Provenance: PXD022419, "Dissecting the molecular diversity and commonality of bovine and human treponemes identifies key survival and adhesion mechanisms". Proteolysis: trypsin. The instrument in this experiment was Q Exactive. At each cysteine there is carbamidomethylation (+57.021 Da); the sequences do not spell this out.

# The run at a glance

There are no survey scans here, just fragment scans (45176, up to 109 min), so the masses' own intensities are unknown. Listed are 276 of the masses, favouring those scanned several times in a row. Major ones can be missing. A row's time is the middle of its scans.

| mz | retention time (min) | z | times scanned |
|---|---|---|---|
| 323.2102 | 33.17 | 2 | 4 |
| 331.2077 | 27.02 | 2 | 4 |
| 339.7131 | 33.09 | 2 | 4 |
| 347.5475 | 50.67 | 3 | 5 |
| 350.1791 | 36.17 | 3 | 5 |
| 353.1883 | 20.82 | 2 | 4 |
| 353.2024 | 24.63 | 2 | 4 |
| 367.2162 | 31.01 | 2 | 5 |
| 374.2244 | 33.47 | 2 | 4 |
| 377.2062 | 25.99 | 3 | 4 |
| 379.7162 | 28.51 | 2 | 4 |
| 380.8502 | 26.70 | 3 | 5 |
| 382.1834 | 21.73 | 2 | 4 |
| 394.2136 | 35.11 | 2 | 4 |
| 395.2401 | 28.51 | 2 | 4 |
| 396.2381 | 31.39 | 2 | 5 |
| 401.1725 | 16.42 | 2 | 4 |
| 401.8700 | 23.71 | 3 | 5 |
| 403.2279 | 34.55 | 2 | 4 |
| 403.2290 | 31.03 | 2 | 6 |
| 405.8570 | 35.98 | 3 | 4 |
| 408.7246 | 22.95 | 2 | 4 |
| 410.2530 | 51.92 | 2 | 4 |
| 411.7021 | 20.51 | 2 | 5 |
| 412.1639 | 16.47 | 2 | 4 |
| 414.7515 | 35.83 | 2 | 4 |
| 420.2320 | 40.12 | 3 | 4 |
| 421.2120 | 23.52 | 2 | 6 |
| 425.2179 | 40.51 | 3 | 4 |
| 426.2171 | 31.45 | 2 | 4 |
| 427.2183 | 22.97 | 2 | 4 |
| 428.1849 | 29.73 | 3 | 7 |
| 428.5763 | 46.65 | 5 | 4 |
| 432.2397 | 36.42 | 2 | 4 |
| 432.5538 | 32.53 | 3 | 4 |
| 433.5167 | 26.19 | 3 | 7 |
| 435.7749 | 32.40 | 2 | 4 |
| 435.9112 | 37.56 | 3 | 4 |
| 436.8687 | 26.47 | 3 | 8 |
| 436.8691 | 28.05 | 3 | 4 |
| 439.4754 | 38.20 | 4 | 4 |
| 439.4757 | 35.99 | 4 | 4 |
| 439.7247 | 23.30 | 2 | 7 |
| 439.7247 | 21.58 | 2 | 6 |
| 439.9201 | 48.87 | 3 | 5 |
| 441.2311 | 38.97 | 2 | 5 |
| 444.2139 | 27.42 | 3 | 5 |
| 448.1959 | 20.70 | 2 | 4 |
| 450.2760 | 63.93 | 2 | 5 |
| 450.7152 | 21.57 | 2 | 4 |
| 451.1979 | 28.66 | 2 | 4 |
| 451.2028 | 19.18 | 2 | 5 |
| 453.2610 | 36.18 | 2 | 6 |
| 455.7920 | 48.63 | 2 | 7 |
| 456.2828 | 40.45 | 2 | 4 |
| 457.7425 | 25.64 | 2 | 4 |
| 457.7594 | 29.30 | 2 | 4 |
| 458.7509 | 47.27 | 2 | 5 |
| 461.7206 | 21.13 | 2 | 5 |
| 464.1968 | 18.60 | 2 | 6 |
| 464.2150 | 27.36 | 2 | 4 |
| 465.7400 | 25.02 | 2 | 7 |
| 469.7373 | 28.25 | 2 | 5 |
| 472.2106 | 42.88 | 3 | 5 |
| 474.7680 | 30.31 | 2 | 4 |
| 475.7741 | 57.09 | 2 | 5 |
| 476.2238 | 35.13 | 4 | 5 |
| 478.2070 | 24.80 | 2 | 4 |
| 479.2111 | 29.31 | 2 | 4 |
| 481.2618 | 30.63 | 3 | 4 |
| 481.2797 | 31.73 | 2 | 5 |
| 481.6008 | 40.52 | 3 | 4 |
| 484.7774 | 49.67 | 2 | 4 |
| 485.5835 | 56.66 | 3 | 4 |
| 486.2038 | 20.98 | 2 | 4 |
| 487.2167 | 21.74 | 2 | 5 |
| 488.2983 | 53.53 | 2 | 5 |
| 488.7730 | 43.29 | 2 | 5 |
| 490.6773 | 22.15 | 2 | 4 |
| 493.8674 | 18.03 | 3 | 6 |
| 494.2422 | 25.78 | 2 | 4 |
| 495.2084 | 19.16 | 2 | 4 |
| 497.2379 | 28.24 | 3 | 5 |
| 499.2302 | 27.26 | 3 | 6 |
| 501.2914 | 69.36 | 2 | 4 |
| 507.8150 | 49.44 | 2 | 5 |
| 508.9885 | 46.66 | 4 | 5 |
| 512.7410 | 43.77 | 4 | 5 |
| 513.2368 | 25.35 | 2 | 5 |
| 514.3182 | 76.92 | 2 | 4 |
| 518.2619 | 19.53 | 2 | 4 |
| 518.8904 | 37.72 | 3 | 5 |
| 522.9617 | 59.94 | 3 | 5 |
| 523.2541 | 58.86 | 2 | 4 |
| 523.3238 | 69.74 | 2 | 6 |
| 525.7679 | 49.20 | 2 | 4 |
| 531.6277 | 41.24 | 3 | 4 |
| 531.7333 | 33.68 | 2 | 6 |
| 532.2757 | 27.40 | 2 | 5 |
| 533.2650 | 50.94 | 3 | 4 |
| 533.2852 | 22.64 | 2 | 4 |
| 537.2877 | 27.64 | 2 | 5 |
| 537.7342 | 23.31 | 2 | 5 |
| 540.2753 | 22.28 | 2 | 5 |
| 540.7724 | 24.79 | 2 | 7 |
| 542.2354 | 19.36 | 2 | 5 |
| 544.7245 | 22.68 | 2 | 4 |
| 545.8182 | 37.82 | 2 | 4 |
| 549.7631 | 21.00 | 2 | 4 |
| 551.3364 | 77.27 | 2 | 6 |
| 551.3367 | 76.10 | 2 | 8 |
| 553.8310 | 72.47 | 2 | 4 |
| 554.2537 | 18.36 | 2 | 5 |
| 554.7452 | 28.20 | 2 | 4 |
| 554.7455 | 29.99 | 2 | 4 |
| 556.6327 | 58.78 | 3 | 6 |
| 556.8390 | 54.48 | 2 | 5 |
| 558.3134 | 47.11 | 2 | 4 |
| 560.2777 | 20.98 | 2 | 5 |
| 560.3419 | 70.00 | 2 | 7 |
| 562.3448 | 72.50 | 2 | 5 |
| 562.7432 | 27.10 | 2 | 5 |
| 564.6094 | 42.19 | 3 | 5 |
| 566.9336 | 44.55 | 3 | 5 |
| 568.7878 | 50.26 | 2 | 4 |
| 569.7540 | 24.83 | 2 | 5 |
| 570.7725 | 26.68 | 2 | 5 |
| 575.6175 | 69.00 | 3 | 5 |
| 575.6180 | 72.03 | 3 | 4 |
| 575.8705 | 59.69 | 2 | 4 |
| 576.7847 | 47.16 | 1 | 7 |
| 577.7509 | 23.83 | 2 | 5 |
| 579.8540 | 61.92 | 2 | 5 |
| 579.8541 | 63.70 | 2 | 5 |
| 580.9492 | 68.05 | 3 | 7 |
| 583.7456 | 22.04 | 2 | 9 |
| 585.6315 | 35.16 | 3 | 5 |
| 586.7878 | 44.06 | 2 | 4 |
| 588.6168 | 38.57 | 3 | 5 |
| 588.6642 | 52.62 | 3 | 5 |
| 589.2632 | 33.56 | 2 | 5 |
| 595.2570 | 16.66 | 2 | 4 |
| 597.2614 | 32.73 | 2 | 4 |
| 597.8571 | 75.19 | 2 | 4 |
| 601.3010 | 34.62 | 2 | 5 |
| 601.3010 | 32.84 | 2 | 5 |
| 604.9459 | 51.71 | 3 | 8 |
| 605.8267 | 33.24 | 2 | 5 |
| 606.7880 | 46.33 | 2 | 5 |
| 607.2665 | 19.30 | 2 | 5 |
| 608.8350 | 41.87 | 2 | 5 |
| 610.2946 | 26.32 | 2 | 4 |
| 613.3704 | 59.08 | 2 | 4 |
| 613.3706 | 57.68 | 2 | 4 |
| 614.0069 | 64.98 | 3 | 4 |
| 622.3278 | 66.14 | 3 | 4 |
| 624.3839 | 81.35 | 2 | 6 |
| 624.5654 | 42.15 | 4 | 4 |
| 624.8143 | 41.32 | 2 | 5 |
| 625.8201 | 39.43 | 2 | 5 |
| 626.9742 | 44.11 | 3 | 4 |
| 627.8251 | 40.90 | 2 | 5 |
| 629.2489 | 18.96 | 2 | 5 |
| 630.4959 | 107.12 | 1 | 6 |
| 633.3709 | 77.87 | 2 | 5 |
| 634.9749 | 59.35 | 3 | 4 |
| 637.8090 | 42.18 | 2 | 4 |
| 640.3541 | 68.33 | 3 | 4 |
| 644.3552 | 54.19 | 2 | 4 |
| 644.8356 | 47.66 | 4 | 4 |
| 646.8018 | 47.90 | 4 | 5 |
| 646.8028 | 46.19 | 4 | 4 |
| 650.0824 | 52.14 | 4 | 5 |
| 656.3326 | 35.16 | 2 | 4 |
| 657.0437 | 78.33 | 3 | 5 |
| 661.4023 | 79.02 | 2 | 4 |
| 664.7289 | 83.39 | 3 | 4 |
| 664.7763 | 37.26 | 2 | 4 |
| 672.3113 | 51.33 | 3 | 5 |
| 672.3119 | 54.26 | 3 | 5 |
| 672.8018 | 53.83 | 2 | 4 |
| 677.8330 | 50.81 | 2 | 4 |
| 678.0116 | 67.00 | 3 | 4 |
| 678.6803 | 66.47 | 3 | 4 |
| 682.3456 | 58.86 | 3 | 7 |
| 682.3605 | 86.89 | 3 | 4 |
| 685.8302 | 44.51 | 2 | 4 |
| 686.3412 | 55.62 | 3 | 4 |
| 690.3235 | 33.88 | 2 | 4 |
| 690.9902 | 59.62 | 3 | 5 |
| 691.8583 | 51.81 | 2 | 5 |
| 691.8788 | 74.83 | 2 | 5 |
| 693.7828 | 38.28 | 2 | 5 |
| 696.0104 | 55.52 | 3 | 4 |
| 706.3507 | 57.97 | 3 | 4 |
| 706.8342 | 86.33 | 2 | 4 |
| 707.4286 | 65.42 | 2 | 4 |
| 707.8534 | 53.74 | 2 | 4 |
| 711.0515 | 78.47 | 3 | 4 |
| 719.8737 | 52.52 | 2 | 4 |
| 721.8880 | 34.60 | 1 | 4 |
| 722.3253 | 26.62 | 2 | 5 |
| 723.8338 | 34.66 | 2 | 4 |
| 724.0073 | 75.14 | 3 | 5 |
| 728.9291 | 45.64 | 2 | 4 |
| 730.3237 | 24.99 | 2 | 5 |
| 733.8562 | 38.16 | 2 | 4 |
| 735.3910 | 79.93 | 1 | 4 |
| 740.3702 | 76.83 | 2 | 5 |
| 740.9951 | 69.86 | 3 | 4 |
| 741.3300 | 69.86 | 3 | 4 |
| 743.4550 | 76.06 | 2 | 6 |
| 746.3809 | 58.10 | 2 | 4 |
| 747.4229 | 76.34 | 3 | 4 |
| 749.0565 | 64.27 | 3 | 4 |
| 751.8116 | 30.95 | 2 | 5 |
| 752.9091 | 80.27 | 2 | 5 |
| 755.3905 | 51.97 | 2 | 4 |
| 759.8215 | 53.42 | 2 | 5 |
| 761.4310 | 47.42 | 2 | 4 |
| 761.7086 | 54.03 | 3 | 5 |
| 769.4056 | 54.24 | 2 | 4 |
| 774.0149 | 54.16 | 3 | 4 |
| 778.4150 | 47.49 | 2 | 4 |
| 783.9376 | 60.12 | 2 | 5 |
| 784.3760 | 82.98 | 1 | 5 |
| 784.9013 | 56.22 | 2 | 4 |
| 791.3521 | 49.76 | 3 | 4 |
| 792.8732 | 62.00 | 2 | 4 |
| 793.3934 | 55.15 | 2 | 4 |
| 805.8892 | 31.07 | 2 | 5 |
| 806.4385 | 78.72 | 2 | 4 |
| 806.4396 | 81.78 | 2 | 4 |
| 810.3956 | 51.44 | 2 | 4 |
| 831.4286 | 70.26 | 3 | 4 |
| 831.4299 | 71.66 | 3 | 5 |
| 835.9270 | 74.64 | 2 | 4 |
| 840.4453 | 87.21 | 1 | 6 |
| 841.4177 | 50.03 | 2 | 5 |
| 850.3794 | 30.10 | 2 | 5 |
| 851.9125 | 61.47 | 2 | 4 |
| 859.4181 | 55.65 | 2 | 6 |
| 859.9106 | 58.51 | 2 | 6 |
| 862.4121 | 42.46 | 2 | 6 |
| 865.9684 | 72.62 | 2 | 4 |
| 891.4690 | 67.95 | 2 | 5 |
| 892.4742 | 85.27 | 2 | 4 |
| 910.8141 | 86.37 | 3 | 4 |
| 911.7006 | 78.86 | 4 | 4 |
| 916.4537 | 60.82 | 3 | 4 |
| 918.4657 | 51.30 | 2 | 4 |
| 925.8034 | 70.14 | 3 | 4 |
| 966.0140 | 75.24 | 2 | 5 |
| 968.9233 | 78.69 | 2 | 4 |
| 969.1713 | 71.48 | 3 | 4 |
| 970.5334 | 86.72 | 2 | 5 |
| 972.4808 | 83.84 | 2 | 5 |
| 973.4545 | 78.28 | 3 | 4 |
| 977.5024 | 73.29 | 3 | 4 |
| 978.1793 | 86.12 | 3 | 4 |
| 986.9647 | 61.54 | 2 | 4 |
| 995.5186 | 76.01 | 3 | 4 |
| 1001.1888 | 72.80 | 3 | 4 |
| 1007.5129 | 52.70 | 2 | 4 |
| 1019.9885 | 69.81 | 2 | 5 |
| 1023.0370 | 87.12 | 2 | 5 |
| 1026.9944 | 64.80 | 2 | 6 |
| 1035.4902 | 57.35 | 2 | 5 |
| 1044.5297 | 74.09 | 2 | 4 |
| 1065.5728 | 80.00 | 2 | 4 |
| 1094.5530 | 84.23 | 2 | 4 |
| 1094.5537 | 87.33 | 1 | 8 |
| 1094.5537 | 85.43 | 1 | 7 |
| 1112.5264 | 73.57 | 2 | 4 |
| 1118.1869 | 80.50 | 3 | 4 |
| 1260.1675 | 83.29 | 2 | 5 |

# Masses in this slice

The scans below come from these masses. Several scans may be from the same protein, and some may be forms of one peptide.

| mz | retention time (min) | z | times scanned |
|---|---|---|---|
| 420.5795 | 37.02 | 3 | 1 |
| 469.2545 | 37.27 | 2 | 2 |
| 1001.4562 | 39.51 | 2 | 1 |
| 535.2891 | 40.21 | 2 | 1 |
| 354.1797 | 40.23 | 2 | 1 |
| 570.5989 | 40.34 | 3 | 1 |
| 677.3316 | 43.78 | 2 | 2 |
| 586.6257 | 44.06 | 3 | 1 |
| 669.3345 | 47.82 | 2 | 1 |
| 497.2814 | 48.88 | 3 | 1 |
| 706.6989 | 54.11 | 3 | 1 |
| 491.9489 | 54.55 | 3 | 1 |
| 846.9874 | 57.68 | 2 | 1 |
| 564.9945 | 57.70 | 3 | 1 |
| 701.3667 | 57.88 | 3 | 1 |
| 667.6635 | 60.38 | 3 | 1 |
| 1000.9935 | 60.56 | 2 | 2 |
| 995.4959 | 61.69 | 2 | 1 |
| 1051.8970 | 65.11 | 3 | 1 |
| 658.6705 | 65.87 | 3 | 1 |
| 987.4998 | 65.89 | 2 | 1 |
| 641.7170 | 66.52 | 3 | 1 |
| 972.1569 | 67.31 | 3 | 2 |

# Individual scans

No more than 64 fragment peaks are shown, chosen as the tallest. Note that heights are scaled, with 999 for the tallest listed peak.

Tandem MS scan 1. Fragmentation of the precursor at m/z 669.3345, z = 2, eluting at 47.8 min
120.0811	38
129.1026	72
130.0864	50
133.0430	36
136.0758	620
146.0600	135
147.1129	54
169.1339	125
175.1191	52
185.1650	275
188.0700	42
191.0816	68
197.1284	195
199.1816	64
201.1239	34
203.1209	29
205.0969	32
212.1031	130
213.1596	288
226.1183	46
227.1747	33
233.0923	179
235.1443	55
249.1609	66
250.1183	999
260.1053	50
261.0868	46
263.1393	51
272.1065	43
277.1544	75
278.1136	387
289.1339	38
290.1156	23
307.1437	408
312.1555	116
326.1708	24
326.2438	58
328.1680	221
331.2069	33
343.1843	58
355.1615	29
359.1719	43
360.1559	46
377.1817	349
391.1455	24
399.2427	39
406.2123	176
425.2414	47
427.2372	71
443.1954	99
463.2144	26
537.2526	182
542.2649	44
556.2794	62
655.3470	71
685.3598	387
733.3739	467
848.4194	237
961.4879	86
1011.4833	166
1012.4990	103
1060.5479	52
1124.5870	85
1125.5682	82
Labelled peaks:
147.1129: y_1 +K
307.1437: y_2 +C
406.2123: y_3 +V
537.2526: y_4 +M
733.3739: y_6 +PV
961.4879: y_8 +LD
1060.5479: y_9 +V
278.1136: b_2 +NY
377.1817: b_3 +V
129.1026: y_1-H2O
130.0864: y_1-NH3
289.1339: y_2-H2O
290.1156: y_2-NH3
260.1053: b_2-H2O
261.0868: b_2-NH3
359.1719: b_3-H2O
360.1559: b_3-NH3
250.1183: a_2
169.1339: internal PV-CO
197.1284: internal PV
235.1443: internal YV-CO
263.1393: internal YV
312.1555: internal DPV
326.1708: internal LDP
328.1680: internal PVM
391.1455: internal MVC
425.2414: internal VLDP
427.2372: internal PVMV
443.1954: internal DPVM
133.0430: Imm-C(cam)
136.0758: Imm-Y
Sequence: NYVLDPVMVCK
Probability: 99%
From: pyridoxal kinase (thiD, S6A379, Treponema pedis)
Probably co-isolated: LVIYYPQEVGR (2+, m/z 668.87): y_1 175.1191, b_2 213.1596, b_3 326.2438, y_3 331.2069, y_6 685.3598, y_8 1011.4833

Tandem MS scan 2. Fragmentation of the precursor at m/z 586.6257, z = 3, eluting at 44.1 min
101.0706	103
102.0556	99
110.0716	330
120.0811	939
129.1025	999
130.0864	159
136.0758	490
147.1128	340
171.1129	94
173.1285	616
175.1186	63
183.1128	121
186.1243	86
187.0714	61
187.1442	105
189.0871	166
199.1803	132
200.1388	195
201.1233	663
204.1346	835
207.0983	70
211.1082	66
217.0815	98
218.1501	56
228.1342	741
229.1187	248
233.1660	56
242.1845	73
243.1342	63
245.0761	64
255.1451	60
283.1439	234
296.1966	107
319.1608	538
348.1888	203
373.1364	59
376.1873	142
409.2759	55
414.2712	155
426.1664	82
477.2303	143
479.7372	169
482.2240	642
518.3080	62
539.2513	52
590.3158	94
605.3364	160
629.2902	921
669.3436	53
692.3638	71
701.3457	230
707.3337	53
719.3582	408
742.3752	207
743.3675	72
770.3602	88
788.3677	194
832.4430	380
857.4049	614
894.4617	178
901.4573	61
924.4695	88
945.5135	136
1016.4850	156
Labelled peaks:
147.1128: y_1 +K
204.1346: y_2 +G
319.1608: y_3 +D
482.2240: y_4 +Y
629.2902: y_5 +F
742.3752: y_6 +I
857.4049: y_7 +D
242.1845: b_2 +LK
701.3457: b_6
788.3677: b_7 +S
901.4573: b_8 +I
1016.4850: b_9 +D
129.1025: y_1-H2O
130.0864: y_1-NH3
186.1243: y_2-H2O
477.2303: y_8-NH3²⁺
770.3602: b_7-H2O
173.1285: internal SI-CO
183.1128: internal SI-H2O
201.1233: internal SI
217.0815: internal DE-CO
229.1187: internal ID
245.0761: internal DE
373.1364: internal DEQ
376.1873: internal DIF
426.1664: internal FYD
539.2513: internal DIFY
101.0706: Imm-Q
102.0556: Imm-E
120.0811: Imm-F
136.0758: Imm-Y
Sequence: LKDEQSSIDIFYDGK
Probability: 99%
From: pyridoxal kinase (thiD, S6A379, Treponema pedis)

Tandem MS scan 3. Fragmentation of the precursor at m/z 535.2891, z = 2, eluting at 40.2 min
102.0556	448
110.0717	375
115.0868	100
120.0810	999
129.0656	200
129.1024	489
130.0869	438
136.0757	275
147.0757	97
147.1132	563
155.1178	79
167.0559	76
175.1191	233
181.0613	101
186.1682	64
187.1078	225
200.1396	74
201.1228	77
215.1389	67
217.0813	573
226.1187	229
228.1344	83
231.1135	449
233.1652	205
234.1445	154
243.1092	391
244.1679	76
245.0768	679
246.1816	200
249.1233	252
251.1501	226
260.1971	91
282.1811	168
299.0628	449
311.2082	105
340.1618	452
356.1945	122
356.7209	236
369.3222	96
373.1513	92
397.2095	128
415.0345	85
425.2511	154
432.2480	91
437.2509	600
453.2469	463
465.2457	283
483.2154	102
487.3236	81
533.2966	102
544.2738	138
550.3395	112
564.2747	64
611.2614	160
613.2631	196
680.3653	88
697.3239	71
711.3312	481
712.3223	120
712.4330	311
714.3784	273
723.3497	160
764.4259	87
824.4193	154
Labelled peaks:
147.1132: y_1 +K
234.1445: y_2 +S
397.2095: y_3 +Y
544.2738: y_4 +F
714.3784: y_6 +AV
129.0656: b_2 +AG
243.1092: b_3 +N
356.1945: b_4 +L
129.1024: y_1-H2O
130.0869: y_1-NH3
120.0810: Imm-F
136.0757: Imm-Y
Sequence: AGNLAVFYSK
Probability: 95%
From: NFACT RNA-binding domain-containing protein (HMPREF9195_01796, A0AA87NRJ6, Treponema medium)

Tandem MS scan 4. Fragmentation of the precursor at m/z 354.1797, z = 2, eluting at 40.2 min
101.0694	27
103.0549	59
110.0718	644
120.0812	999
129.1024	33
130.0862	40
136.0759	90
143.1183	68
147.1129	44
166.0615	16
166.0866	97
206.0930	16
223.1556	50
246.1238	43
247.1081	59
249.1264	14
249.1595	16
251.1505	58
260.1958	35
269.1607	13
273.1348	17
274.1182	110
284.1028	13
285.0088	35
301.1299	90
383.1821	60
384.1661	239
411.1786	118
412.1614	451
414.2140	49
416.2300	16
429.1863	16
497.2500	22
Labelled peaks: none made
Sequence: no peptide assigned

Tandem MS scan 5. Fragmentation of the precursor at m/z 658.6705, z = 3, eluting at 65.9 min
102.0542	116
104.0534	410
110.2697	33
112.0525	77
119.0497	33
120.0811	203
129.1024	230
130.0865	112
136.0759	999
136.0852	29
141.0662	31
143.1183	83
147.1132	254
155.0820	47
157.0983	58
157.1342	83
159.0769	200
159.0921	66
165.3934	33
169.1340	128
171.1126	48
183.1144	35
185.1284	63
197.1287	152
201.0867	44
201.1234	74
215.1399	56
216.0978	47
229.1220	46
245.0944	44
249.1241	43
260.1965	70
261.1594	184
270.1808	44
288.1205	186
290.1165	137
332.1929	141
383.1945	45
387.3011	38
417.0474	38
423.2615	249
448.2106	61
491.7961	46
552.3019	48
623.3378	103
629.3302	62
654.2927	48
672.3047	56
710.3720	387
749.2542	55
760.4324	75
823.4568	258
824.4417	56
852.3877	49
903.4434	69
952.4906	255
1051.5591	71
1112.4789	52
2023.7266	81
Labelled peaks:
147.1132: y_1 +K
260.1965: y_2 +L
423.2615: y_3 +Y
552.3019: y_4 +E
623.3378: y_5 +A
710.3720: y_6 +S
823.4568: y_7 +L
952.4906: y_8 +E
1051.5591: y_9 +V
159.0769: b_2 +TG
290.1165: b_3 +M
852.3877: b_8
129.1024: y_1-H2O
130.0865: y_1-NH3
141.0662: b_2-H2O
672.3047: b_7-NH3
143.1183: internal AV-CO
157.1342: internal LA-CO
171.1126: internal AV
183.1144: internal LS-H2O
185.1284: internal LA
201.0867: internal AE
201.1234: internal LS
216.0978: internal TN
288.1205: internal SAE
102.0542: Imm-E
104.0534: Imm-M
136.0759: Imm-Y
Sequence: TGMLATNYAVELSAEYLK
Probability: 99%
From: pyridoxal kinase (thiD, S6A379, Treponema pedis)

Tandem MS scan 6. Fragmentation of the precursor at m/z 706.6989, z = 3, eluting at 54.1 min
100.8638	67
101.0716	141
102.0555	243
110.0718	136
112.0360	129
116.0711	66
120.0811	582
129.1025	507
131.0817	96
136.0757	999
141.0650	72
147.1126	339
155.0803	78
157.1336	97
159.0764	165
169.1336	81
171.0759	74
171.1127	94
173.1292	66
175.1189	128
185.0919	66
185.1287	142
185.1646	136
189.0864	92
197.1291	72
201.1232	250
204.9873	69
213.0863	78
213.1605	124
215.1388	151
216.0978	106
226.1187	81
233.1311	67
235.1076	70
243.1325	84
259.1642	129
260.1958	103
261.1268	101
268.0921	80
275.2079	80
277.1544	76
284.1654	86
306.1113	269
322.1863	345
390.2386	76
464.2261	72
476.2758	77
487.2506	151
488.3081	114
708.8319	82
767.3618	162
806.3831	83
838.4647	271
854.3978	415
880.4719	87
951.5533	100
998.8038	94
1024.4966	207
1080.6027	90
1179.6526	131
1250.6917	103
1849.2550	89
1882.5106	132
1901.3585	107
Labelled peaks:
147.1126: y_1 +K
275.2079: y_2 +K
838.4647: y_7
951.5533: y_8 +L
476.2758: y_8²⁺
1080.6027: y_9 +E
1179.6526: y_10 +V
1250.6917: y_11 +A
159.0764: b_2 +TG
306.1113: b_3 +M[Oxidation]
129.1025: y_1-H2O
141.0650: b_2-H2O
131.0817: a_2
102.0555: Imm-E
136.0757: Imm-Y
Sequence: TGM[Oxidation]LATNYAVELSAEYLKK
Probability: 99%
From: pyridoxal kinase (thiD, S6A379, Treponema pedis)

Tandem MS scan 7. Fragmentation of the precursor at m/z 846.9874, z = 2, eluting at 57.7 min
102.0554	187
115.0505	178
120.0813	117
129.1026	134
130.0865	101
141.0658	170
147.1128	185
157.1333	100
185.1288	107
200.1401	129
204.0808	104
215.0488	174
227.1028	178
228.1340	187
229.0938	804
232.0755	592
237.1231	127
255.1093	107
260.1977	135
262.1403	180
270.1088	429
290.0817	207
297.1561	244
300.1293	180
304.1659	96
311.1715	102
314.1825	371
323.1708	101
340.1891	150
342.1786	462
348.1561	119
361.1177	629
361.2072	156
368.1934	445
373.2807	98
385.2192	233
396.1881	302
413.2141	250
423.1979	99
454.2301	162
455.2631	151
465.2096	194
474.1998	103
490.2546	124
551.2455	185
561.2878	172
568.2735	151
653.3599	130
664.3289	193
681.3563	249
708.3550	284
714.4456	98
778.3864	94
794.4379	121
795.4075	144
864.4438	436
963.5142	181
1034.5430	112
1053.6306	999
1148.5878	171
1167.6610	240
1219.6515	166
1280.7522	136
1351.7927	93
Labelled peaks:
147.1128: y_1 +K
260.1977: y_2 +I
373.2807: y_3 +I
714.4456: y_6 +NNL
1053.6306: y_9 +PEL
1167.6610: y_10 +N
1280.7522: y_11 +L
1351.7927: y_12 +A
115.0505: b_2 +GG
229.0938: b_3 +N
342.1786: b_4 +I
413.2141: b_5 +A
129.1026: y_1-H2O
130.0865: y_1-NH3
396.1881: b_5-NH3
314.1825: a_4
385.2192: a_5
340.1891: internal PEL
454.2301: internal LNPE
455.2631: internal LNNL
568.2735: internal PELNN
681.3563: internal PELNNL
102.0554: Imm-E
Sequence: GGNIALNPELNNLIIK
Probability: 99%
From: pyridoxal kinase (thiD, S6A379, Treponema pedis)
Probably co-isolated: ACEIANAVGVFAEVDK (2+, m/z 846.92): b_2 232.0755, y_2 262.1403, b_3 361.1177, y_3 361.2072, b_4 474.1998, y_5 561.2878, y_6 708.3550, y_8 864.4438, y_9 963.5142, y_11 1148.5878

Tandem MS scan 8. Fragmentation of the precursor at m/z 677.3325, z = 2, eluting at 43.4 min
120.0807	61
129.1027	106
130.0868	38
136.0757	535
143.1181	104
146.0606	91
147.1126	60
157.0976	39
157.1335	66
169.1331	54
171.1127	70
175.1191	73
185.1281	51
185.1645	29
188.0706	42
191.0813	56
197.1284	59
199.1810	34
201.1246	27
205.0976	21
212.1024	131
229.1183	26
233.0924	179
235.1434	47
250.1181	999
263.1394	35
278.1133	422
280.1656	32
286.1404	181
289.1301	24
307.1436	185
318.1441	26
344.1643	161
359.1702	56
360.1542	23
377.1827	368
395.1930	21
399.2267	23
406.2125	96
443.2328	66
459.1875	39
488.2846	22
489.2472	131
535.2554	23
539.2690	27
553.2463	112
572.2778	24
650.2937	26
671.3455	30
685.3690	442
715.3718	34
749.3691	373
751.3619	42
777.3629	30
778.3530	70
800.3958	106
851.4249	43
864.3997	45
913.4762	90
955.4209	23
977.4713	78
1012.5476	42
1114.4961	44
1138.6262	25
Compared with scan 1, this peptide measures about 16.00 Da heavier. Shared peaks include that scan's b_2, b_3, y_1, y_2 and y_3. Moved by the same mass: scan 1's y_4 to 553.2463, y_6 to 749.3691, y_8 to 977.4713.
Labelled peaks:
147.1126: y_1 +K
307.1436: y_2 +C
406.2125: y_3 +V
553.2463: y_4 +M[Oxidation]
749.3691: y_6 +PV
864.3997: y_7 +D
977.4713: y_8 +L
489.2472: y_8²⁺
278.1133: b_2 +NY
377.1827: b_3 +V
129.1027: y_1-H2O
130.0868: y_1-NH3
318.1441: y_5-NH3²⁺
685.3690: y_6-CH4SO
800.3958: y_7-CH4SO
913.4762: y_8-CH4SO
1012.5476: y_9-CH4SO
359.1702: b_3-H2O
360.1542: b_3-NH3
250.1181: a_2
169.1331: internal PV-CO
197.1284: internal PV
201.1246: internal LD-CO
229.1183: internal LD
235.1434: internal YV-CO
263.1394: internal YV
344.1643: internal PVM[Oxidation]
443.2328: internal PVM[Oxidation]V
459.1875: internal DPVM[Oxidation]
136.0757: Imm-Y
Sequence: NYVLDPVM[Oxidation]VCK
Probability: 99%
From: pyridoxal kinase (thiD, S6A379, Treponema pedis)

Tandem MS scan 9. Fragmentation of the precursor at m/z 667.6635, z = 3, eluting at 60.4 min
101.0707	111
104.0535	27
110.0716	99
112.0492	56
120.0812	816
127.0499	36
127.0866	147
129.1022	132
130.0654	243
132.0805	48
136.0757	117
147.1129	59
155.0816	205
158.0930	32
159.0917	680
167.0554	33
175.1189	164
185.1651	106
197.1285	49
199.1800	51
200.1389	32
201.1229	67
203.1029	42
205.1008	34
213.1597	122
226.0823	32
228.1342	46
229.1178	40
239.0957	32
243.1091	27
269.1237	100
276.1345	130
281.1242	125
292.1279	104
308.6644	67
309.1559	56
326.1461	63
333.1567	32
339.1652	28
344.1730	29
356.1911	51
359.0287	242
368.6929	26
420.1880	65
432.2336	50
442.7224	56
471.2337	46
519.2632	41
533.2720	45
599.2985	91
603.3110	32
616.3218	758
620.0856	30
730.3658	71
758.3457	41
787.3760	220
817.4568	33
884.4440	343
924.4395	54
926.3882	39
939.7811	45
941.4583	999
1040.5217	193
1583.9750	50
Labelled peaks:
175.1189: y_1 +R
432.2336: y_3 +AW
519.2632: y_4 +S
616.3218: y_5 +P
308.6644: y_5²⁺
730.3658: y_6 +N
787.3760: y_7 +G
884.4440: y_8 +P
442.7224: y_8²⁺
941.4583: y_9 +G
471.2337: y_9²⁺
1040.5217: y_10 +V
292.1279: b_3 +SGF
420.1880: b_4 +Q
533.2720: b_5 +L
158.0930: y_1-NH3
344.1730: y_2-NH3
599.2985: y_5-NH3
924.4395: y_9-NH3
127.0499: b_2-H2O
758.3457: b_7-NH3
127.0866: internal GP-CO
155.0816: internal GP
200.1389: internal LN-CO
228.1342: internal LN
243.1091: internal NQ
269.1237: internal PGN
276.1345: internal FQ
326.1461: internal GPGN
333.1567: internal GFQ
356.1911: internal QLN
101.0707: Imm-Q
120.0812: Imm-F
159.0917: Imm-W
Sequence: SGFQLNQWVGPGNPSAWR
Probability: 99%
From: pyridoxal kinase (thiD, S6A379, Treponema pedis)

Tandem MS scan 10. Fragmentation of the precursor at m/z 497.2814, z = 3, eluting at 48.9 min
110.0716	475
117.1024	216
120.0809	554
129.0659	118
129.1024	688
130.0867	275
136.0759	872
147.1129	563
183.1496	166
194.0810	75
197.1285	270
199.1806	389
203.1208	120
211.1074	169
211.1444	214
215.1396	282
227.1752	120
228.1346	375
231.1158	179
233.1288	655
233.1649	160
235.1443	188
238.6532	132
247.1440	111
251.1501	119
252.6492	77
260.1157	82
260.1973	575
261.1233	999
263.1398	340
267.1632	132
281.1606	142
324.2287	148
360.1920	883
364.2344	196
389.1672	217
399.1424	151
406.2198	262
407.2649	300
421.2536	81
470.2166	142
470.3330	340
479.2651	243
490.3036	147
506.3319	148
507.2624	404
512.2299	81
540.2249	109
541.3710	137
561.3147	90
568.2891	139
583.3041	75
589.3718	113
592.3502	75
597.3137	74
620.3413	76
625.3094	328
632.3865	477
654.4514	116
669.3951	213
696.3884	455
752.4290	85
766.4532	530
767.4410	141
Labelled peaks:
147.1129: y_1 +K
260.1973: y_2 +I
407.2649: y_3 +F
506.3319: y_4 +V
669.3951: y_5 +Y
766.4532: y_6 +P
227.1752: b_2 +II
364.2344: b_3 +H
421.2536: b_4 +G
568.2891: b_5 +M[Oxidation]
625.3094: b_6 +G
129.1024: y_1-H2O
130.0867: y_1-NH3
561.3147: b_6-CH4SO
199.1806: a_2
597.3137: a_6
360.1920: internal VPY
399.1424: internal HGM[Oxidation]G
507.2624: internal PYVF
620.3413: internal PYVFI
110.0716: Imm-H
120.0809: Imm-F
136.0759: Imm-Y
Sequence: IIHGM[Oxidation]GVPYVFIK
Probability: 99%
From: pyridoxal kinase (thiD, S6A379, Treponema pedis)

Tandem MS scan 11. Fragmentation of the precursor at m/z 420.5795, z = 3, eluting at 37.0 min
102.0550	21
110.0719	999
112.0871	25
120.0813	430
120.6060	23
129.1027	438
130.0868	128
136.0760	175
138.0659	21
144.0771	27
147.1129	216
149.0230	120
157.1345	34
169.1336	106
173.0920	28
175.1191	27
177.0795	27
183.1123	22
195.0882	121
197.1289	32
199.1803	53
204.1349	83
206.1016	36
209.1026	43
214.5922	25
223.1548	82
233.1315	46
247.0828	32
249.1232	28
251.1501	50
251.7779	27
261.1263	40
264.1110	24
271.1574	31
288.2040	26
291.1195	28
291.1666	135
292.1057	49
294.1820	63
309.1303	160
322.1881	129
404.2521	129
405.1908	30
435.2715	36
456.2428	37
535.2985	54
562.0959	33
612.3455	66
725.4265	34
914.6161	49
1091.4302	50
Labelled peaks:
147.1129: y_1 +K
204.1349: y_2 +G
291.1666: y_3 +S
404.2521: y_4 +L
271.1574: y_5²⁺ +H
612.3455: y_6 +A
725.4265: y_7 +L
309.1303: b_3 +NGH
535.2985: b_5 +II
129.1027: y_1-H2O
130.0868: y_1-NH3
291.1195: b_3-H2O
292.1057: b_3-NH3
405.1908: b_4-NH3
144.0771: a_2
195.0882: internal GH
209.1026: internal AH
223.1548: internal HI-CO
251.1501: internal HI
322.1881: internal LAH
435.2715: internal ILAH
110.0719: Imm-H
Sequence: NGHIILAHLSGK
Probability: 99%
From: Translation initiation factor IF-1 (infA, S6A1H0, Treponema pedis)

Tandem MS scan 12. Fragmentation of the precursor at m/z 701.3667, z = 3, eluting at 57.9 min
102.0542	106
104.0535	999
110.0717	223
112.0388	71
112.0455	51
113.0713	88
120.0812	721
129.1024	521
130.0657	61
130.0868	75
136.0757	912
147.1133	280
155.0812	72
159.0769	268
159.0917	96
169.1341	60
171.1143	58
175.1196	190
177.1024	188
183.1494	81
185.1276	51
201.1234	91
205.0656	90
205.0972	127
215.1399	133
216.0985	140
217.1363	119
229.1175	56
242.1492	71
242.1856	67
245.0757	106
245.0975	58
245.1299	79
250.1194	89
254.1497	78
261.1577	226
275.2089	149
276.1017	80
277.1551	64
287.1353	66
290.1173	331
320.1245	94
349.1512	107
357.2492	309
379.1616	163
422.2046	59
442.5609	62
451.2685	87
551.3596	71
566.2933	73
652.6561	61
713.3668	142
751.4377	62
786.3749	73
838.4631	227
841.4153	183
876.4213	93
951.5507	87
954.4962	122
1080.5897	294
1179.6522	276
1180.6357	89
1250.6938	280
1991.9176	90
Relative to scan 6, this peptide measures about 16.00 Da lighter. The peaks in common include scan 6's b_2, y_1, y_2, y_7, y_8, y_9, y_10 and y_11. Shifted by that mass: scan 6's b_3 to 290.1173.
Labelled peaks:
147.1133: y_1 +K
275.2089: y_2 +K
551.3596: y_4 +YL
751.4377: y_6 +AE
838.4631: y_7 +S
951.5507: y_8 +L
1080.5897: y_9 +E
1179.6522: y_10 +V
1250.6938: y_11 +A
159.0769: b_2 +TG
290.1173: b_3 +M
129.1024: y_1-H2O
130.0868: y_1-NH3
171.1143: internal AV
185.1276: internal LA
201.1234: internal LS
216.0985: internal TN
217.1363: internal ML-CO
229.1175: internal VE
242.1856: internal LK
245.1299: internal ML
277.1551: internal YL
287.1353: internal ATN
349.1512: internal NYA
379.1616: internal TNY
102.0542: Imm-E
104.0535: Imm-M
136.0757: Imm-Y
Sequence: TGMLATNYAVELSAEYLKK
Probability: 99%
From: pyridoxal kinase (thiD, S6A379, Treponema pedis)

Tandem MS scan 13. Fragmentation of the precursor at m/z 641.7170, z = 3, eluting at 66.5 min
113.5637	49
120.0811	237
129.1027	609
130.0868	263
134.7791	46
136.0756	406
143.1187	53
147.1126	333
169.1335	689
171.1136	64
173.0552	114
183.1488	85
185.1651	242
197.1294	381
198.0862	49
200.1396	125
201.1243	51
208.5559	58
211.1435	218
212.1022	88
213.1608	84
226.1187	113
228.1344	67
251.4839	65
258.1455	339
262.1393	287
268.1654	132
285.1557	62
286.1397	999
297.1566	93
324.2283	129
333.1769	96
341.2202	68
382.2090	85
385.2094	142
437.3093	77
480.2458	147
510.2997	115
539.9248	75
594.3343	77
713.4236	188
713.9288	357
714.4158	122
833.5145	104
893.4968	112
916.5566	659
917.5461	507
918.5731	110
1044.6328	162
Labelled peaks: none made
Sequence: no peptide assigned

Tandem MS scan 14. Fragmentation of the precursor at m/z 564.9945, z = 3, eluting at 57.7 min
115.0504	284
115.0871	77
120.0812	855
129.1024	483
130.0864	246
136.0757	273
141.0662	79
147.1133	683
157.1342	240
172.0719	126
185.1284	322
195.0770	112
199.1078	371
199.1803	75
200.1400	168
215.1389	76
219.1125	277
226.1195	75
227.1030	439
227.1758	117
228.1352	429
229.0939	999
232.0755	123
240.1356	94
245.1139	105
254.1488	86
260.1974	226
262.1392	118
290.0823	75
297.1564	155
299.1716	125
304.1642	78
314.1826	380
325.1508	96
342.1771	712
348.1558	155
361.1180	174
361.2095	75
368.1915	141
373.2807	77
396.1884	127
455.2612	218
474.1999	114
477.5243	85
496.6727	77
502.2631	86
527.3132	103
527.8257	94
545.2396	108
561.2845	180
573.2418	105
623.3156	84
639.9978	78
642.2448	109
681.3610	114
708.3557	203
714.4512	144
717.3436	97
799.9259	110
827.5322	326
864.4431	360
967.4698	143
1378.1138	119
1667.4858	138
Same neutral mass as scan 7, in a different charge state and at about the same time. Recurring here: scan 7's b_2, b_3, b_4, y_1, y_2, y_3 and y_6.
Labelled peaks:
147.1133: y_1 +K
260.1974: y_2 +I
373.2807: y_3 +I
714.4512: y_6 +NNL
827.5322: y_7 +L
527.3132: y_9²⁺ +PE
115.0504: b_2 +GG
229.0939: b_3 +N
342.1771: b_4 +I
129.1024: y_1-H2O
130.0864: y_1-NH3
325.1508: b_4-NH3
396.1884: b_5-NH3
623.3156: b_7-NH3
314.1826: a_4
299.1716: internal NIA
455.2612: internal LNNL
681.3610: internal PELNNL
Sequence: GGNIALNPELNNLIIK
Probability: 99%
From: pyridoxal kinase (thiD, S6A379, Treponema pedis)
Probably co-isolated: ACEIANAVGVFAEVDK (3+, m/z 564.95): b_2 232.0755, y_2 262.1392, b_3 361.1180, y_3 361.2095, b_4 474.1999, b_5 545.2396, y_5 561.2845, y_6 708.3557, y_8 864.4431

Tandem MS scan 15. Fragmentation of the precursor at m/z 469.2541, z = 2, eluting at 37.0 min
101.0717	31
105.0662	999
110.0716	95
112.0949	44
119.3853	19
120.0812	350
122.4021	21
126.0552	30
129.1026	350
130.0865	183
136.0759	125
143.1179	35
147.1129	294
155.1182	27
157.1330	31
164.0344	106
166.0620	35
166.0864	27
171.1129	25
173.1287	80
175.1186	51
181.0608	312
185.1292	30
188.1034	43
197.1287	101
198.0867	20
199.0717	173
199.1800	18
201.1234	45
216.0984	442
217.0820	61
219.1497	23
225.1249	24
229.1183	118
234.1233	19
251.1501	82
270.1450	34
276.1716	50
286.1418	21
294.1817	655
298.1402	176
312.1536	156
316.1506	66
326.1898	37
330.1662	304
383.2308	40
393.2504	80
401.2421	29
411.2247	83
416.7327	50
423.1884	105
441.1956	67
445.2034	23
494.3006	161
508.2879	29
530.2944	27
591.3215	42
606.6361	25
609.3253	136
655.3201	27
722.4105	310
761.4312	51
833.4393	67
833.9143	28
Labelled peaks:
147.1129: y_1 +K
294.1817: y_2 +F
393.2504: y_3 +V
494.3006: y_4 +T
609.3253: y_5 +D
722.4105: y_6 +L
216.0984: b_2 +SQ
129.1026: y_1-H2O
130.0865: y_1-NH3
276.1716: y_2-H2O
833.4393: y_7-NH3
416.7327: y_7-H2O²⁺
198.0867: b_2-H2O
199.0717: b_2-NH3
312.1536: b_3-NH3
188.1034: a_2
173.1287: internal TV-CO
201.1234: internal TV
217.0820: internal DT
229.1183: internal LD
298.1402: internal DTV-H2O
316.1506: internal DTV
330.1662: internal LDT
101.0717: Imm-Q
120.0812: Imm-F
Sequence: SQLDTVFK
Probability: 99%
From: pyridoxal kinase (thiD, S6A379, Treponema pedis)

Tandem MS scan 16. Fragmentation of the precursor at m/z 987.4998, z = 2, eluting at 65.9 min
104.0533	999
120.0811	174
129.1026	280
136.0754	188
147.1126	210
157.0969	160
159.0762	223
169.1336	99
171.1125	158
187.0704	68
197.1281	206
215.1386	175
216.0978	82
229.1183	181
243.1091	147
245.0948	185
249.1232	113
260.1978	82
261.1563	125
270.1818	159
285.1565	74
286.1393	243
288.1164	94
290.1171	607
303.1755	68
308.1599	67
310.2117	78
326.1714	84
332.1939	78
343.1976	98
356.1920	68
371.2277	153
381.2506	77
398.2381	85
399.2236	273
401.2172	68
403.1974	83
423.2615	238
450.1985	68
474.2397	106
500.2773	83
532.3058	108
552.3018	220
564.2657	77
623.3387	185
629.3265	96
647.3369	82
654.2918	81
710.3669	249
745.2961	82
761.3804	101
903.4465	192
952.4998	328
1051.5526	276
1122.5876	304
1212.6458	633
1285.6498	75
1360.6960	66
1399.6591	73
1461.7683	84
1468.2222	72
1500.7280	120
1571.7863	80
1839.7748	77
Same neutral mass as scan 5, at another charge and at about the same time. Shared peaks include scan 5's y_1, y_2, y_3, y_4, y_5, y_6, y_8 and y_9.
Labelled peaks:
147.1126: y_1 +K
260.1978: y_2 +L
423.2615: y_3 +Y
552.3018: y_4 +E
623.3387: y_5 +A
710.3669: y_6 +S
952.4998: y_8 +EL
1051.5526: y_9 +V
1122.5876: y_10 +A
1285.6498: y_11 +Y
1571.7863: y_14 +ATN
159.0762: b_2 +TG
290.1171: b_3 +M
403.1974: b_4 +L
474.2397: b_5 +A
129.1026: y_1-H2O
216.0978: internal TN
229.1183: internal VE
288.1164: internal SAE
450.1985: internal ATNY
104.0533: Imm-M
136.0754: Imm-Y
Sequence: TGMLATNYAVELSAEYLK
Probability: 99%
From: pyridoxal kinase (thiD, S6A379, Treponema pedis)
Probably co-isolated: LGVEITFPVIAANDSIANK (2+, m/z 986.54): b_2 171.1125, y_2 261.1563, b_3 270.1818, y_3 332.1939, b_4 399.2236, y_5 532.3058, y_6 647.3369, y_7 761.3804, y_9 903.4465

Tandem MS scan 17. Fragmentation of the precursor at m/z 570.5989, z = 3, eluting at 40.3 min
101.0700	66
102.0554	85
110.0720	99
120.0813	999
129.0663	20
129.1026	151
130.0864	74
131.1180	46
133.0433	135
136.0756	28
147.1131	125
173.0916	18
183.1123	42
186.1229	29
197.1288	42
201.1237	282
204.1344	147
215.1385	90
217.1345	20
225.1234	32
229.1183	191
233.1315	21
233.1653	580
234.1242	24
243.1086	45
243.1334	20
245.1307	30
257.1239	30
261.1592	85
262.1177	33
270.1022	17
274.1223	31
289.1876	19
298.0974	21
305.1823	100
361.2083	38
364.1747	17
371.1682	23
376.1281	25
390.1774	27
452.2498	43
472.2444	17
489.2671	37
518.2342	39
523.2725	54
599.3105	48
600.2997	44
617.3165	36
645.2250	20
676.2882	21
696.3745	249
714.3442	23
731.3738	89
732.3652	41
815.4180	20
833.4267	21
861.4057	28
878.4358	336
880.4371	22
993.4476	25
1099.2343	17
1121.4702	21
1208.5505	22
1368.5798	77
Labelled peaks:
147.1131: y_1 +K
204.1344: y_2 +G
305.1823: y_3 +T
452.2498: y_4 +F
599.3105: y_5 +F
696.3745: y_6 +P
833.4267: y_7 +H
993.4476: y_8 +C
1208.5505: y_10 +SQ
1368.5798: y_11 +C
229.1183: b_2 +VE
129.1026: y_1-H2O
130.0864: y_1-NH3
186.1229: y_2-H2O
815.4180: y_7-H2O
676.2882: y_11-NH3²⁺
201.1237: a_2
215.1385: internal EI-CO
225.1234: internal EI-H2O
243.1334: internal EI
270.1022: internal CH-CO
274.1223: internal IC
298.0974: internal CH
376.1281: internal CSQ
101.0700: Imm-Q
102.0554: Imm-E
110.0720: Imm-H
120.0813: Imm-F
133.0433: Imm-C(cam)
Sequence: VEICSQCHPFFTGK
Probability: 99%
From: Large ribosomal subunit protein bL31 (rpmE, S6A4W0, Treponema pedis)

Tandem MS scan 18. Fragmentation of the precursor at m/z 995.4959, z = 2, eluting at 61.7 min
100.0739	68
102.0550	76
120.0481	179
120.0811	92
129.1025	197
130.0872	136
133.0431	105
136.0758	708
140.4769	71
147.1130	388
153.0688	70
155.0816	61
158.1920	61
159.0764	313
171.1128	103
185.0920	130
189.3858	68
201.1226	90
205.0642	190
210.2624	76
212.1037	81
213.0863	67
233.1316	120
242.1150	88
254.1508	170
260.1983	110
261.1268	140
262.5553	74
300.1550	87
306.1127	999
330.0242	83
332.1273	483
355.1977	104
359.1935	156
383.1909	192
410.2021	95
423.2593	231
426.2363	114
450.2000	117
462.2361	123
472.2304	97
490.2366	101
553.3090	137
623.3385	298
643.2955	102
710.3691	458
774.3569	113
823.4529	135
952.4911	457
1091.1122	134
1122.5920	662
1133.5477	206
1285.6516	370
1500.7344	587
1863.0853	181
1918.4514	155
Relative to scan 5, the neutral mass is about 15.99 Da heavier. The peaks in common include that scan's b_2, y_1, y_2, y_3, y_5, y_6, y_7 and y_8. Moved by the same mass: scan 5's b_3 to 306.1127.
Labelled peaks:
147.1130: y_1 +K
260.1983: y_2 +L
423.2593: y_3 +Y
623.3385: y_5 +AE
710.3691: y_6 +S
823.4529: y_7 +L
952.4911: y_8 +E
1122.5920: y_10 +AV
1285.6516: y_11 +Y
1500.7344: y_13 +TN
159.0764: b_2 +TG
306.1127: b_3 +M[Oxidation]
490.2366: b_5 +LA
129.1025: y_1-H2O
130.0872: y_1-NH3
242.1150: b_3-CH4SO
355.1977: b_4-CH4SO
426.2363: b_5-CH4SO
472.2304: b_5-H2O
462.2361: a_5
171.1128: internal AV
201.1226: internal LS
205.0642: internal GM[Oxidation]
233.1316: internal M[Oxidation]L-CO
261.1268: internal M[Oxidation]L
300.1550: internal AVE
450.2000: internal ATNY
102.0550: Imm-E
136.0758: Imm-Y
Sequence: TGM[Oxidation]LATNYAVELSAEYLK
Probability: 99%
From: pyridoxal kinase (thiD, S6A379, Treponema pedis)

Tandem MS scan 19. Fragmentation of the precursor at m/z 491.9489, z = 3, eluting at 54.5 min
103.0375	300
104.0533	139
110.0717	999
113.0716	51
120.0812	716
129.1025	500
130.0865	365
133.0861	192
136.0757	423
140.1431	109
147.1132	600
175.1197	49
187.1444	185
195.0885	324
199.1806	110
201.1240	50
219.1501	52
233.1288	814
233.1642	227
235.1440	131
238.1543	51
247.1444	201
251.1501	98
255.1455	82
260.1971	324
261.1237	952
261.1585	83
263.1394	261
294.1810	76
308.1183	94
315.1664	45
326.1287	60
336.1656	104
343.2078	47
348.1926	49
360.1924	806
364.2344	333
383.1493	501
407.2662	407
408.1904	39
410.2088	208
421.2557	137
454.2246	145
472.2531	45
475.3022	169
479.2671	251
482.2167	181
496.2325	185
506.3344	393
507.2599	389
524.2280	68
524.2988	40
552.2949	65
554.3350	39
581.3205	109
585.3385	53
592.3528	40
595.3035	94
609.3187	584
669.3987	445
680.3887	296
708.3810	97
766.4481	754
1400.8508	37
Relative to scan 10, this peptide measures about 16.00 Da lighter. The peaks in common include scan 10's b_3, b_4, y_1, y_2, y_3, y_4, y_5 and y_6. Moved by the same mass: scan 10's b_5 to 552.2949, b_6 to 609.3187.
Labelled peaks:
147.1132: y_1 +K
260.1971: y_2 +I
407.2662: y_3 +F
506.3344: y_4 +V
669.3987: y_5 +Y
766.4481: y_6 +P
364.2344: b_3 +IIH
421.2557: b_4 +G
552.2949: b_5 +M
609.3187: b_6 +G
708.3810: b_7 +V
129.1025: y_1-H2O
130.0865: y_1-NH3
199.1806: a_2
524.2988: a_5
581.3205: a_6
680.3887: a_7
195.0885: internal HG
219.1501: internal VF-CO
233.1288: internal PY-CO
233.1642: internal FI-CO
235.1440: internal YV-CO
247.1444: internal VF
251.1501: internal IH
261.1237: internal PY
261.1585: internal FI
263.1394: internal YV
326.1287: internal HGM
360.1924: internal VPY
383.1493: internal HGMG
410.2088: internal YVF
507.2599: internal PYVF
104.0533: Imm-M
110.0717: Imm-H
120.0812: Imm-F
136.0757: Imm-Y
Sequence: IIHGMGVPYVFIK
Probability: 99%
From: pyridoxal kinase (thiD, S6A379, Treponema pedis)

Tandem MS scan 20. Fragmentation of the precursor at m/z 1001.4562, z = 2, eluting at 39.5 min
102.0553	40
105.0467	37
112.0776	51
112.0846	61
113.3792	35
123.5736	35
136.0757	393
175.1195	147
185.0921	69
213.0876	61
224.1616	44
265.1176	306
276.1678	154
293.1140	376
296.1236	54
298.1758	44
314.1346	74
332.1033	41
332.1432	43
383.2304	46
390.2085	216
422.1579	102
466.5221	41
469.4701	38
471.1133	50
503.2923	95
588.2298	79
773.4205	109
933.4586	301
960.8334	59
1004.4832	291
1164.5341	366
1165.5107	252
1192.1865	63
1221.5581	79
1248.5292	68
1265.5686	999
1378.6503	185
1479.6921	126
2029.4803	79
Labelled peaks:
175.1195: y_1 +R
276.1678: y_2 +T
390.2085: y_3 +N
503.2923: y_4 +I
773.4205: y_7 +GNV
933.4586: y_8 +C
1004.4832: y_9 +A
1164.5341: y_10 +C
1265.5686: y_11 +T
1378.6503: y_12 +I
1479.6921: y_13 +T
293.1140: b_2 +YE
422.1579: b_3 +E
1248.5292: y_11-NH3
265.1176: a_2
314.1346: internal ETT-H2O
332.1033: internal CGN
332.1432: internal ETT
102.0553: Imm-E
136.0757: Imm-Y
Sequence: YEETTITCACGNVINTR
Probability: 99%
From: Large ribosomal subunit protein bL31 (rpmE, S6A4W0, Treponema pedis)

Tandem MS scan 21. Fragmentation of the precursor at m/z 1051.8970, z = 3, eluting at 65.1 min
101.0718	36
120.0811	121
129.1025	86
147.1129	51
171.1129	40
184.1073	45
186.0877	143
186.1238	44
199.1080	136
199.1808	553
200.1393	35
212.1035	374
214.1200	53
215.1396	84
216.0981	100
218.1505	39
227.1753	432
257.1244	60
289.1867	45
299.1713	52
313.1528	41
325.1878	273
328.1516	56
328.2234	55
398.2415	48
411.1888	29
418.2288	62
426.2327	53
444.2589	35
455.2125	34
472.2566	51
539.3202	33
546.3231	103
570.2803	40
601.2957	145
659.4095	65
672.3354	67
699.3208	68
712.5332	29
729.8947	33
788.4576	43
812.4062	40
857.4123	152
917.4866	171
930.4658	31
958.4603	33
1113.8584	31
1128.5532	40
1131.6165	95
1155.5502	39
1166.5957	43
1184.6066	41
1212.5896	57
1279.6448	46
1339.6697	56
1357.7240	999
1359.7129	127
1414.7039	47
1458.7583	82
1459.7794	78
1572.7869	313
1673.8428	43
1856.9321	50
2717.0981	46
Labelled peaks:
147.1129: y_1 +K
218.1505: y_2 +A
289.1867: y_3 +A
418.2288: y_4 +E
546.3231: y_5 +K
659.4095: y_6 +I
788.4576: y_7 +E
917.4866: y_8 +E
1131.6165: y_10 +TL
1357.7240: y_12 +PE
1458.7583: y_13 +T
729.8947: y_13²⁺
1572.7869: y_14 +N
1856.9321: y_17 +ANV
227.1753: b_2 +II
328.2234: b_3 +T
539.3202: b_5 +PN
129.1025: y_1-H2O
200.1393: y_2-H2O
1359.7129: b_25-H2O²⁺
1459.7794: b_27-H2O²⁺
199.1808: a_2
171.1129: internal TP-CO
184.1073: internal PN-CO
186.0877: internal GQ
186.1238: internal NV-CO
199.1080: internal TP
212.1035: internal PN
214.1200: internal NV
215.1396: internal IT
216.0981: internal NT
257.1244: internal AGQ
299.1713: internal GQI
313.1528: internal TPN
325.1878: internal PNL
328.1516: internal TPE
398.2415: internal IANV
426.2327: internal ITPN
472.2566: internal PNLF
570.2803: internal PETLE
601.2957: internal PNLFE
672.3354: internal PNLFEA
699.3208: internal PETLEE
101.0718: Imm-Q
120.0811: Imm-F
Sequence: IITPNLFEAGQIANVNTPETLEEIKEAAK
Probability: 99%
From: pyridoxal kinase (thiD, S6A379, Treponema pedis)

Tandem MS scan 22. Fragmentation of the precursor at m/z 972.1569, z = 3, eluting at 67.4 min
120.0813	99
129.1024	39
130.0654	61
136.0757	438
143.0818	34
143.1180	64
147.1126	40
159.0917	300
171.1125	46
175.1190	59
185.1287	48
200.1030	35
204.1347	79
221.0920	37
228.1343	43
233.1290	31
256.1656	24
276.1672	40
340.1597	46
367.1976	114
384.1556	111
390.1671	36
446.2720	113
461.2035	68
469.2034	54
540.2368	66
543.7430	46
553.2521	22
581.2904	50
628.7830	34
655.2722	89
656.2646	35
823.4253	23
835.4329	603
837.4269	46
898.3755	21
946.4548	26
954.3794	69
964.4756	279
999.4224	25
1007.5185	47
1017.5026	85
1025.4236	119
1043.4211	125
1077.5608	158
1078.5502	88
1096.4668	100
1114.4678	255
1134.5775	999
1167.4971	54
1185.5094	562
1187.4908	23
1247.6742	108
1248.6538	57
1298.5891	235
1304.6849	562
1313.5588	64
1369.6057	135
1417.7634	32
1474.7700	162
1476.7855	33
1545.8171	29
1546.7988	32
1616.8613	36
Labelled peaks:
175.1190: y_1 +R
276.1672: y_2 +T
446.2720: y_4 +AV
835.4329: y_7 +PYE
964.4756: y_8 +E
1077.5608: y_9 +L
1134.5775: y_10 +G
1247.6742: y_11 +I
1304.6849: y_12 +G
1417.7634: y_13 +L
1474.7700: y_14 +G
1545.8171: y_15 +A
1616.8613: y_16 +A
553.2521: b_5
1043.4211: b_10
1114.4678: b_11 +A
1185.5094: b_12 +A
1298.5891: b_13 +I
1369.6057: b_14 +A
946.4548: y_8-H2O
954.3794: b_9-H2O
1025.4236: b_10-H2O
1096.4668: b_11-H2O
1167.4971: b_12-H2O
143.0818: internal AA
143.1180: internal GL-CO
171.1125: internal GL
185.1287: internal AI
200.1030: internal AAG
228.1343: internal GLG
256.1656: internal AAI
390.1671: internal EPY
461.2035: internal PYEA
136.0757: Imm-Y
159.0917: Imm-W
Sequence: WTHGAGCTTAAAIAAGLGIGLEPYEAVTR
Probability: 99%
From: pyridoxal kinase (thiD, S6A379, Treponema pedis)

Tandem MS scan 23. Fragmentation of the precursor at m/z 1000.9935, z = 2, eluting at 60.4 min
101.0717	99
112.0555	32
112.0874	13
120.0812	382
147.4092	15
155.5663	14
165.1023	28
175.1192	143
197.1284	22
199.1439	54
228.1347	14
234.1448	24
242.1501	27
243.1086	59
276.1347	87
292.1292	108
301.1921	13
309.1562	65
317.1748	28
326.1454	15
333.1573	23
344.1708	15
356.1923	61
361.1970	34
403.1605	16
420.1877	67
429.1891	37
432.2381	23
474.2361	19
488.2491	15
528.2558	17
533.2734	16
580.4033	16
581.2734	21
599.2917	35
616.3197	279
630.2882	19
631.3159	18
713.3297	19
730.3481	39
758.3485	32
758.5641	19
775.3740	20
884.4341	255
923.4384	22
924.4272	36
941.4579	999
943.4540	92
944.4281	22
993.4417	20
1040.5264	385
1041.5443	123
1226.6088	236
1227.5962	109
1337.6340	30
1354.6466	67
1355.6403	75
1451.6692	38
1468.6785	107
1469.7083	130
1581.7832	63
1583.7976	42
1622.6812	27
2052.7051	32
Same neutral mass as scan 9, at another charge and at about the same time. Shared peaks include that scan's b_4, b_5, y_1, y_3, y_5, y_8, y_9 and y_10.
Labelled peaks:
175.1192: y_1 +R
361.1970: y_2 +W
432.2381: y_3 +A
616.3197: y_5 +PS
884.4341: y_8 +PGN
941.4579: y_9 +G
1040.5264: y_10 +V
1226.6088: y_11 +W
1354.6466: y_12 +Q
1581.7832: y_14 +LN
292.1292: b_3 +SGF
420.1877: b_4 +Q
533.2734: b_5 +L
775.3740: b_7 +NQ
344.1708: y_2-NH3
599.2917: y_5-NH3
713.3297: y_6-NH3
923.4384: y_9-H2O
924.4272: y_9-NH3
1337.6340: y_12-NH3
1451.6692: y_13-NH3
403.1605: b_4-NH3
630.2882: b_6-NH3
758.3485: b_7-NH3
943.4540: b_8-H2O
944.4281: b_8-NH3
228.1347: internal LN
242.1501: internal QL
243.1086: internal NQ
276.1347: internal FQ
326.1454: internal GPGN
333.1573: internal GFQ
356.1923: internal QLN
429.1891: internal NQW
528.2558: internal NQWV
101.0717: Imm-Q
112.0874: Imm-R-NH3
120.0812: Imm-F
1355.6403: y_12+i
Sequence: SGFQLNQWVGPGNPSAWR
Probability: 99%
From: pyridoxal kinase (thiD, S6A379, Treponema pedis)

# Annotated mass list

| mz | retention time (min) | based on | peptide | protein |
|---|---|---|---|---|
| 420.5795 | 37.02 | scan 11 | NGHIILAHLSGK | infA |
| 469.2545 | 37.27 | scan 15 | SQLDTVFK | thiD |
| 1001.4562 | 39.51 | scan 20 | YEETTITCACGNVINTR | rpmE |
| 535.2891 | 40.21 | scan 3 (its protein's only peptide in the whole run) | AGNLAVFYSK | NFACT RNA-binding domain-containing protein (A0AA87NRJ6) (rests on one peptide) |
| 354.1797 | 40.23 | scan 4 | unknown | - |
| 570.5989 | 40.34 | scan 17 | VEICSQCHPFFTGK | rpmE |
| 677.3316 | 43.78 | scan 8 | NYVLDPVM[Oxidation]VCK | thiD |
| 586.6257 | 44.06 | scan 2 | LKDEQSSIDIFYDGK | thiD |
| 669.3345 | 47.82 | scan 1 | NYVLDPVMVCK | thiD |
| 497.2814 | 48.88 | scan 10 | IIHGM[Oxidation]GVPYVFIK | thiD |
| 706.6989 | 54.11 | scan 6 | TGM[Oxidation]LATNYAVELSAEYLKK | thiD |
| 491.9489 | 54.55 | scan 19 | IIHGMGVPYVFIK | thiD |
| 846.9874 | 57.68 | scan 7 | GGNIALNPELNNLIIK | thiD |
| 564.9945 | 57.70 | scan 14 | GGNIALNPELNNLIIK | thiD |
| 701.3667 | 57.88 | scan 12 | TGMLATNYAVELSAEYLKK | thiD |
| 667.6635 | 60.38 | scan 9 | SGFQLNQWVGPGNPSAWR | thiD |
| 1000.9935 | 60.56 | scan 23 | SGFQLNQWVGPGNPSAWR | thiD |
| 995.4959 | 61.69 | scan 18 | TGM[Oxidation]LATNYAVELSAEYLK | thiD |
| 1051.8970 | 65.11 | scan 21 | IITPNLFEAGQIANVNTPETLEEIKEAAK | thiD |
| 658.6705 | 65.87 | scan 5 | TGMLATNYAVELSAEYLK | thiD |
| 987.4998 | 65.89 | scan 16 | TGMLATNYAVELSAEYLK | thiD |
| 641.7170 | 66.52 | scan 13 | unknown | - |
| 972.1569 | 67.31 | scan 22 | WTHGAGCTTAAAIAAGLGIGLEPYEAVTR | thiD |

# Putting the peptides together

- Scans 1, 2, 5, 6, 7, 8, 9, 10, 12, 14, 15, 16, 18, 19, 21, 22 and 23: 10 peptides of pyridoxal kinase (thiD, S6A379, Treponema pedis). These scans cover residues 62-69, 78-96, 101-127, 135-176, 181-195, 209-237 and 248-265 of its 269 residues.
- Scans 17 and 20: 2 peptides of Large ribosomal subunit protein bL31 (rpmE, S6A4W0, Treponema pedis). These scans cover residues 9-25 and 33-46 of its 67 residues.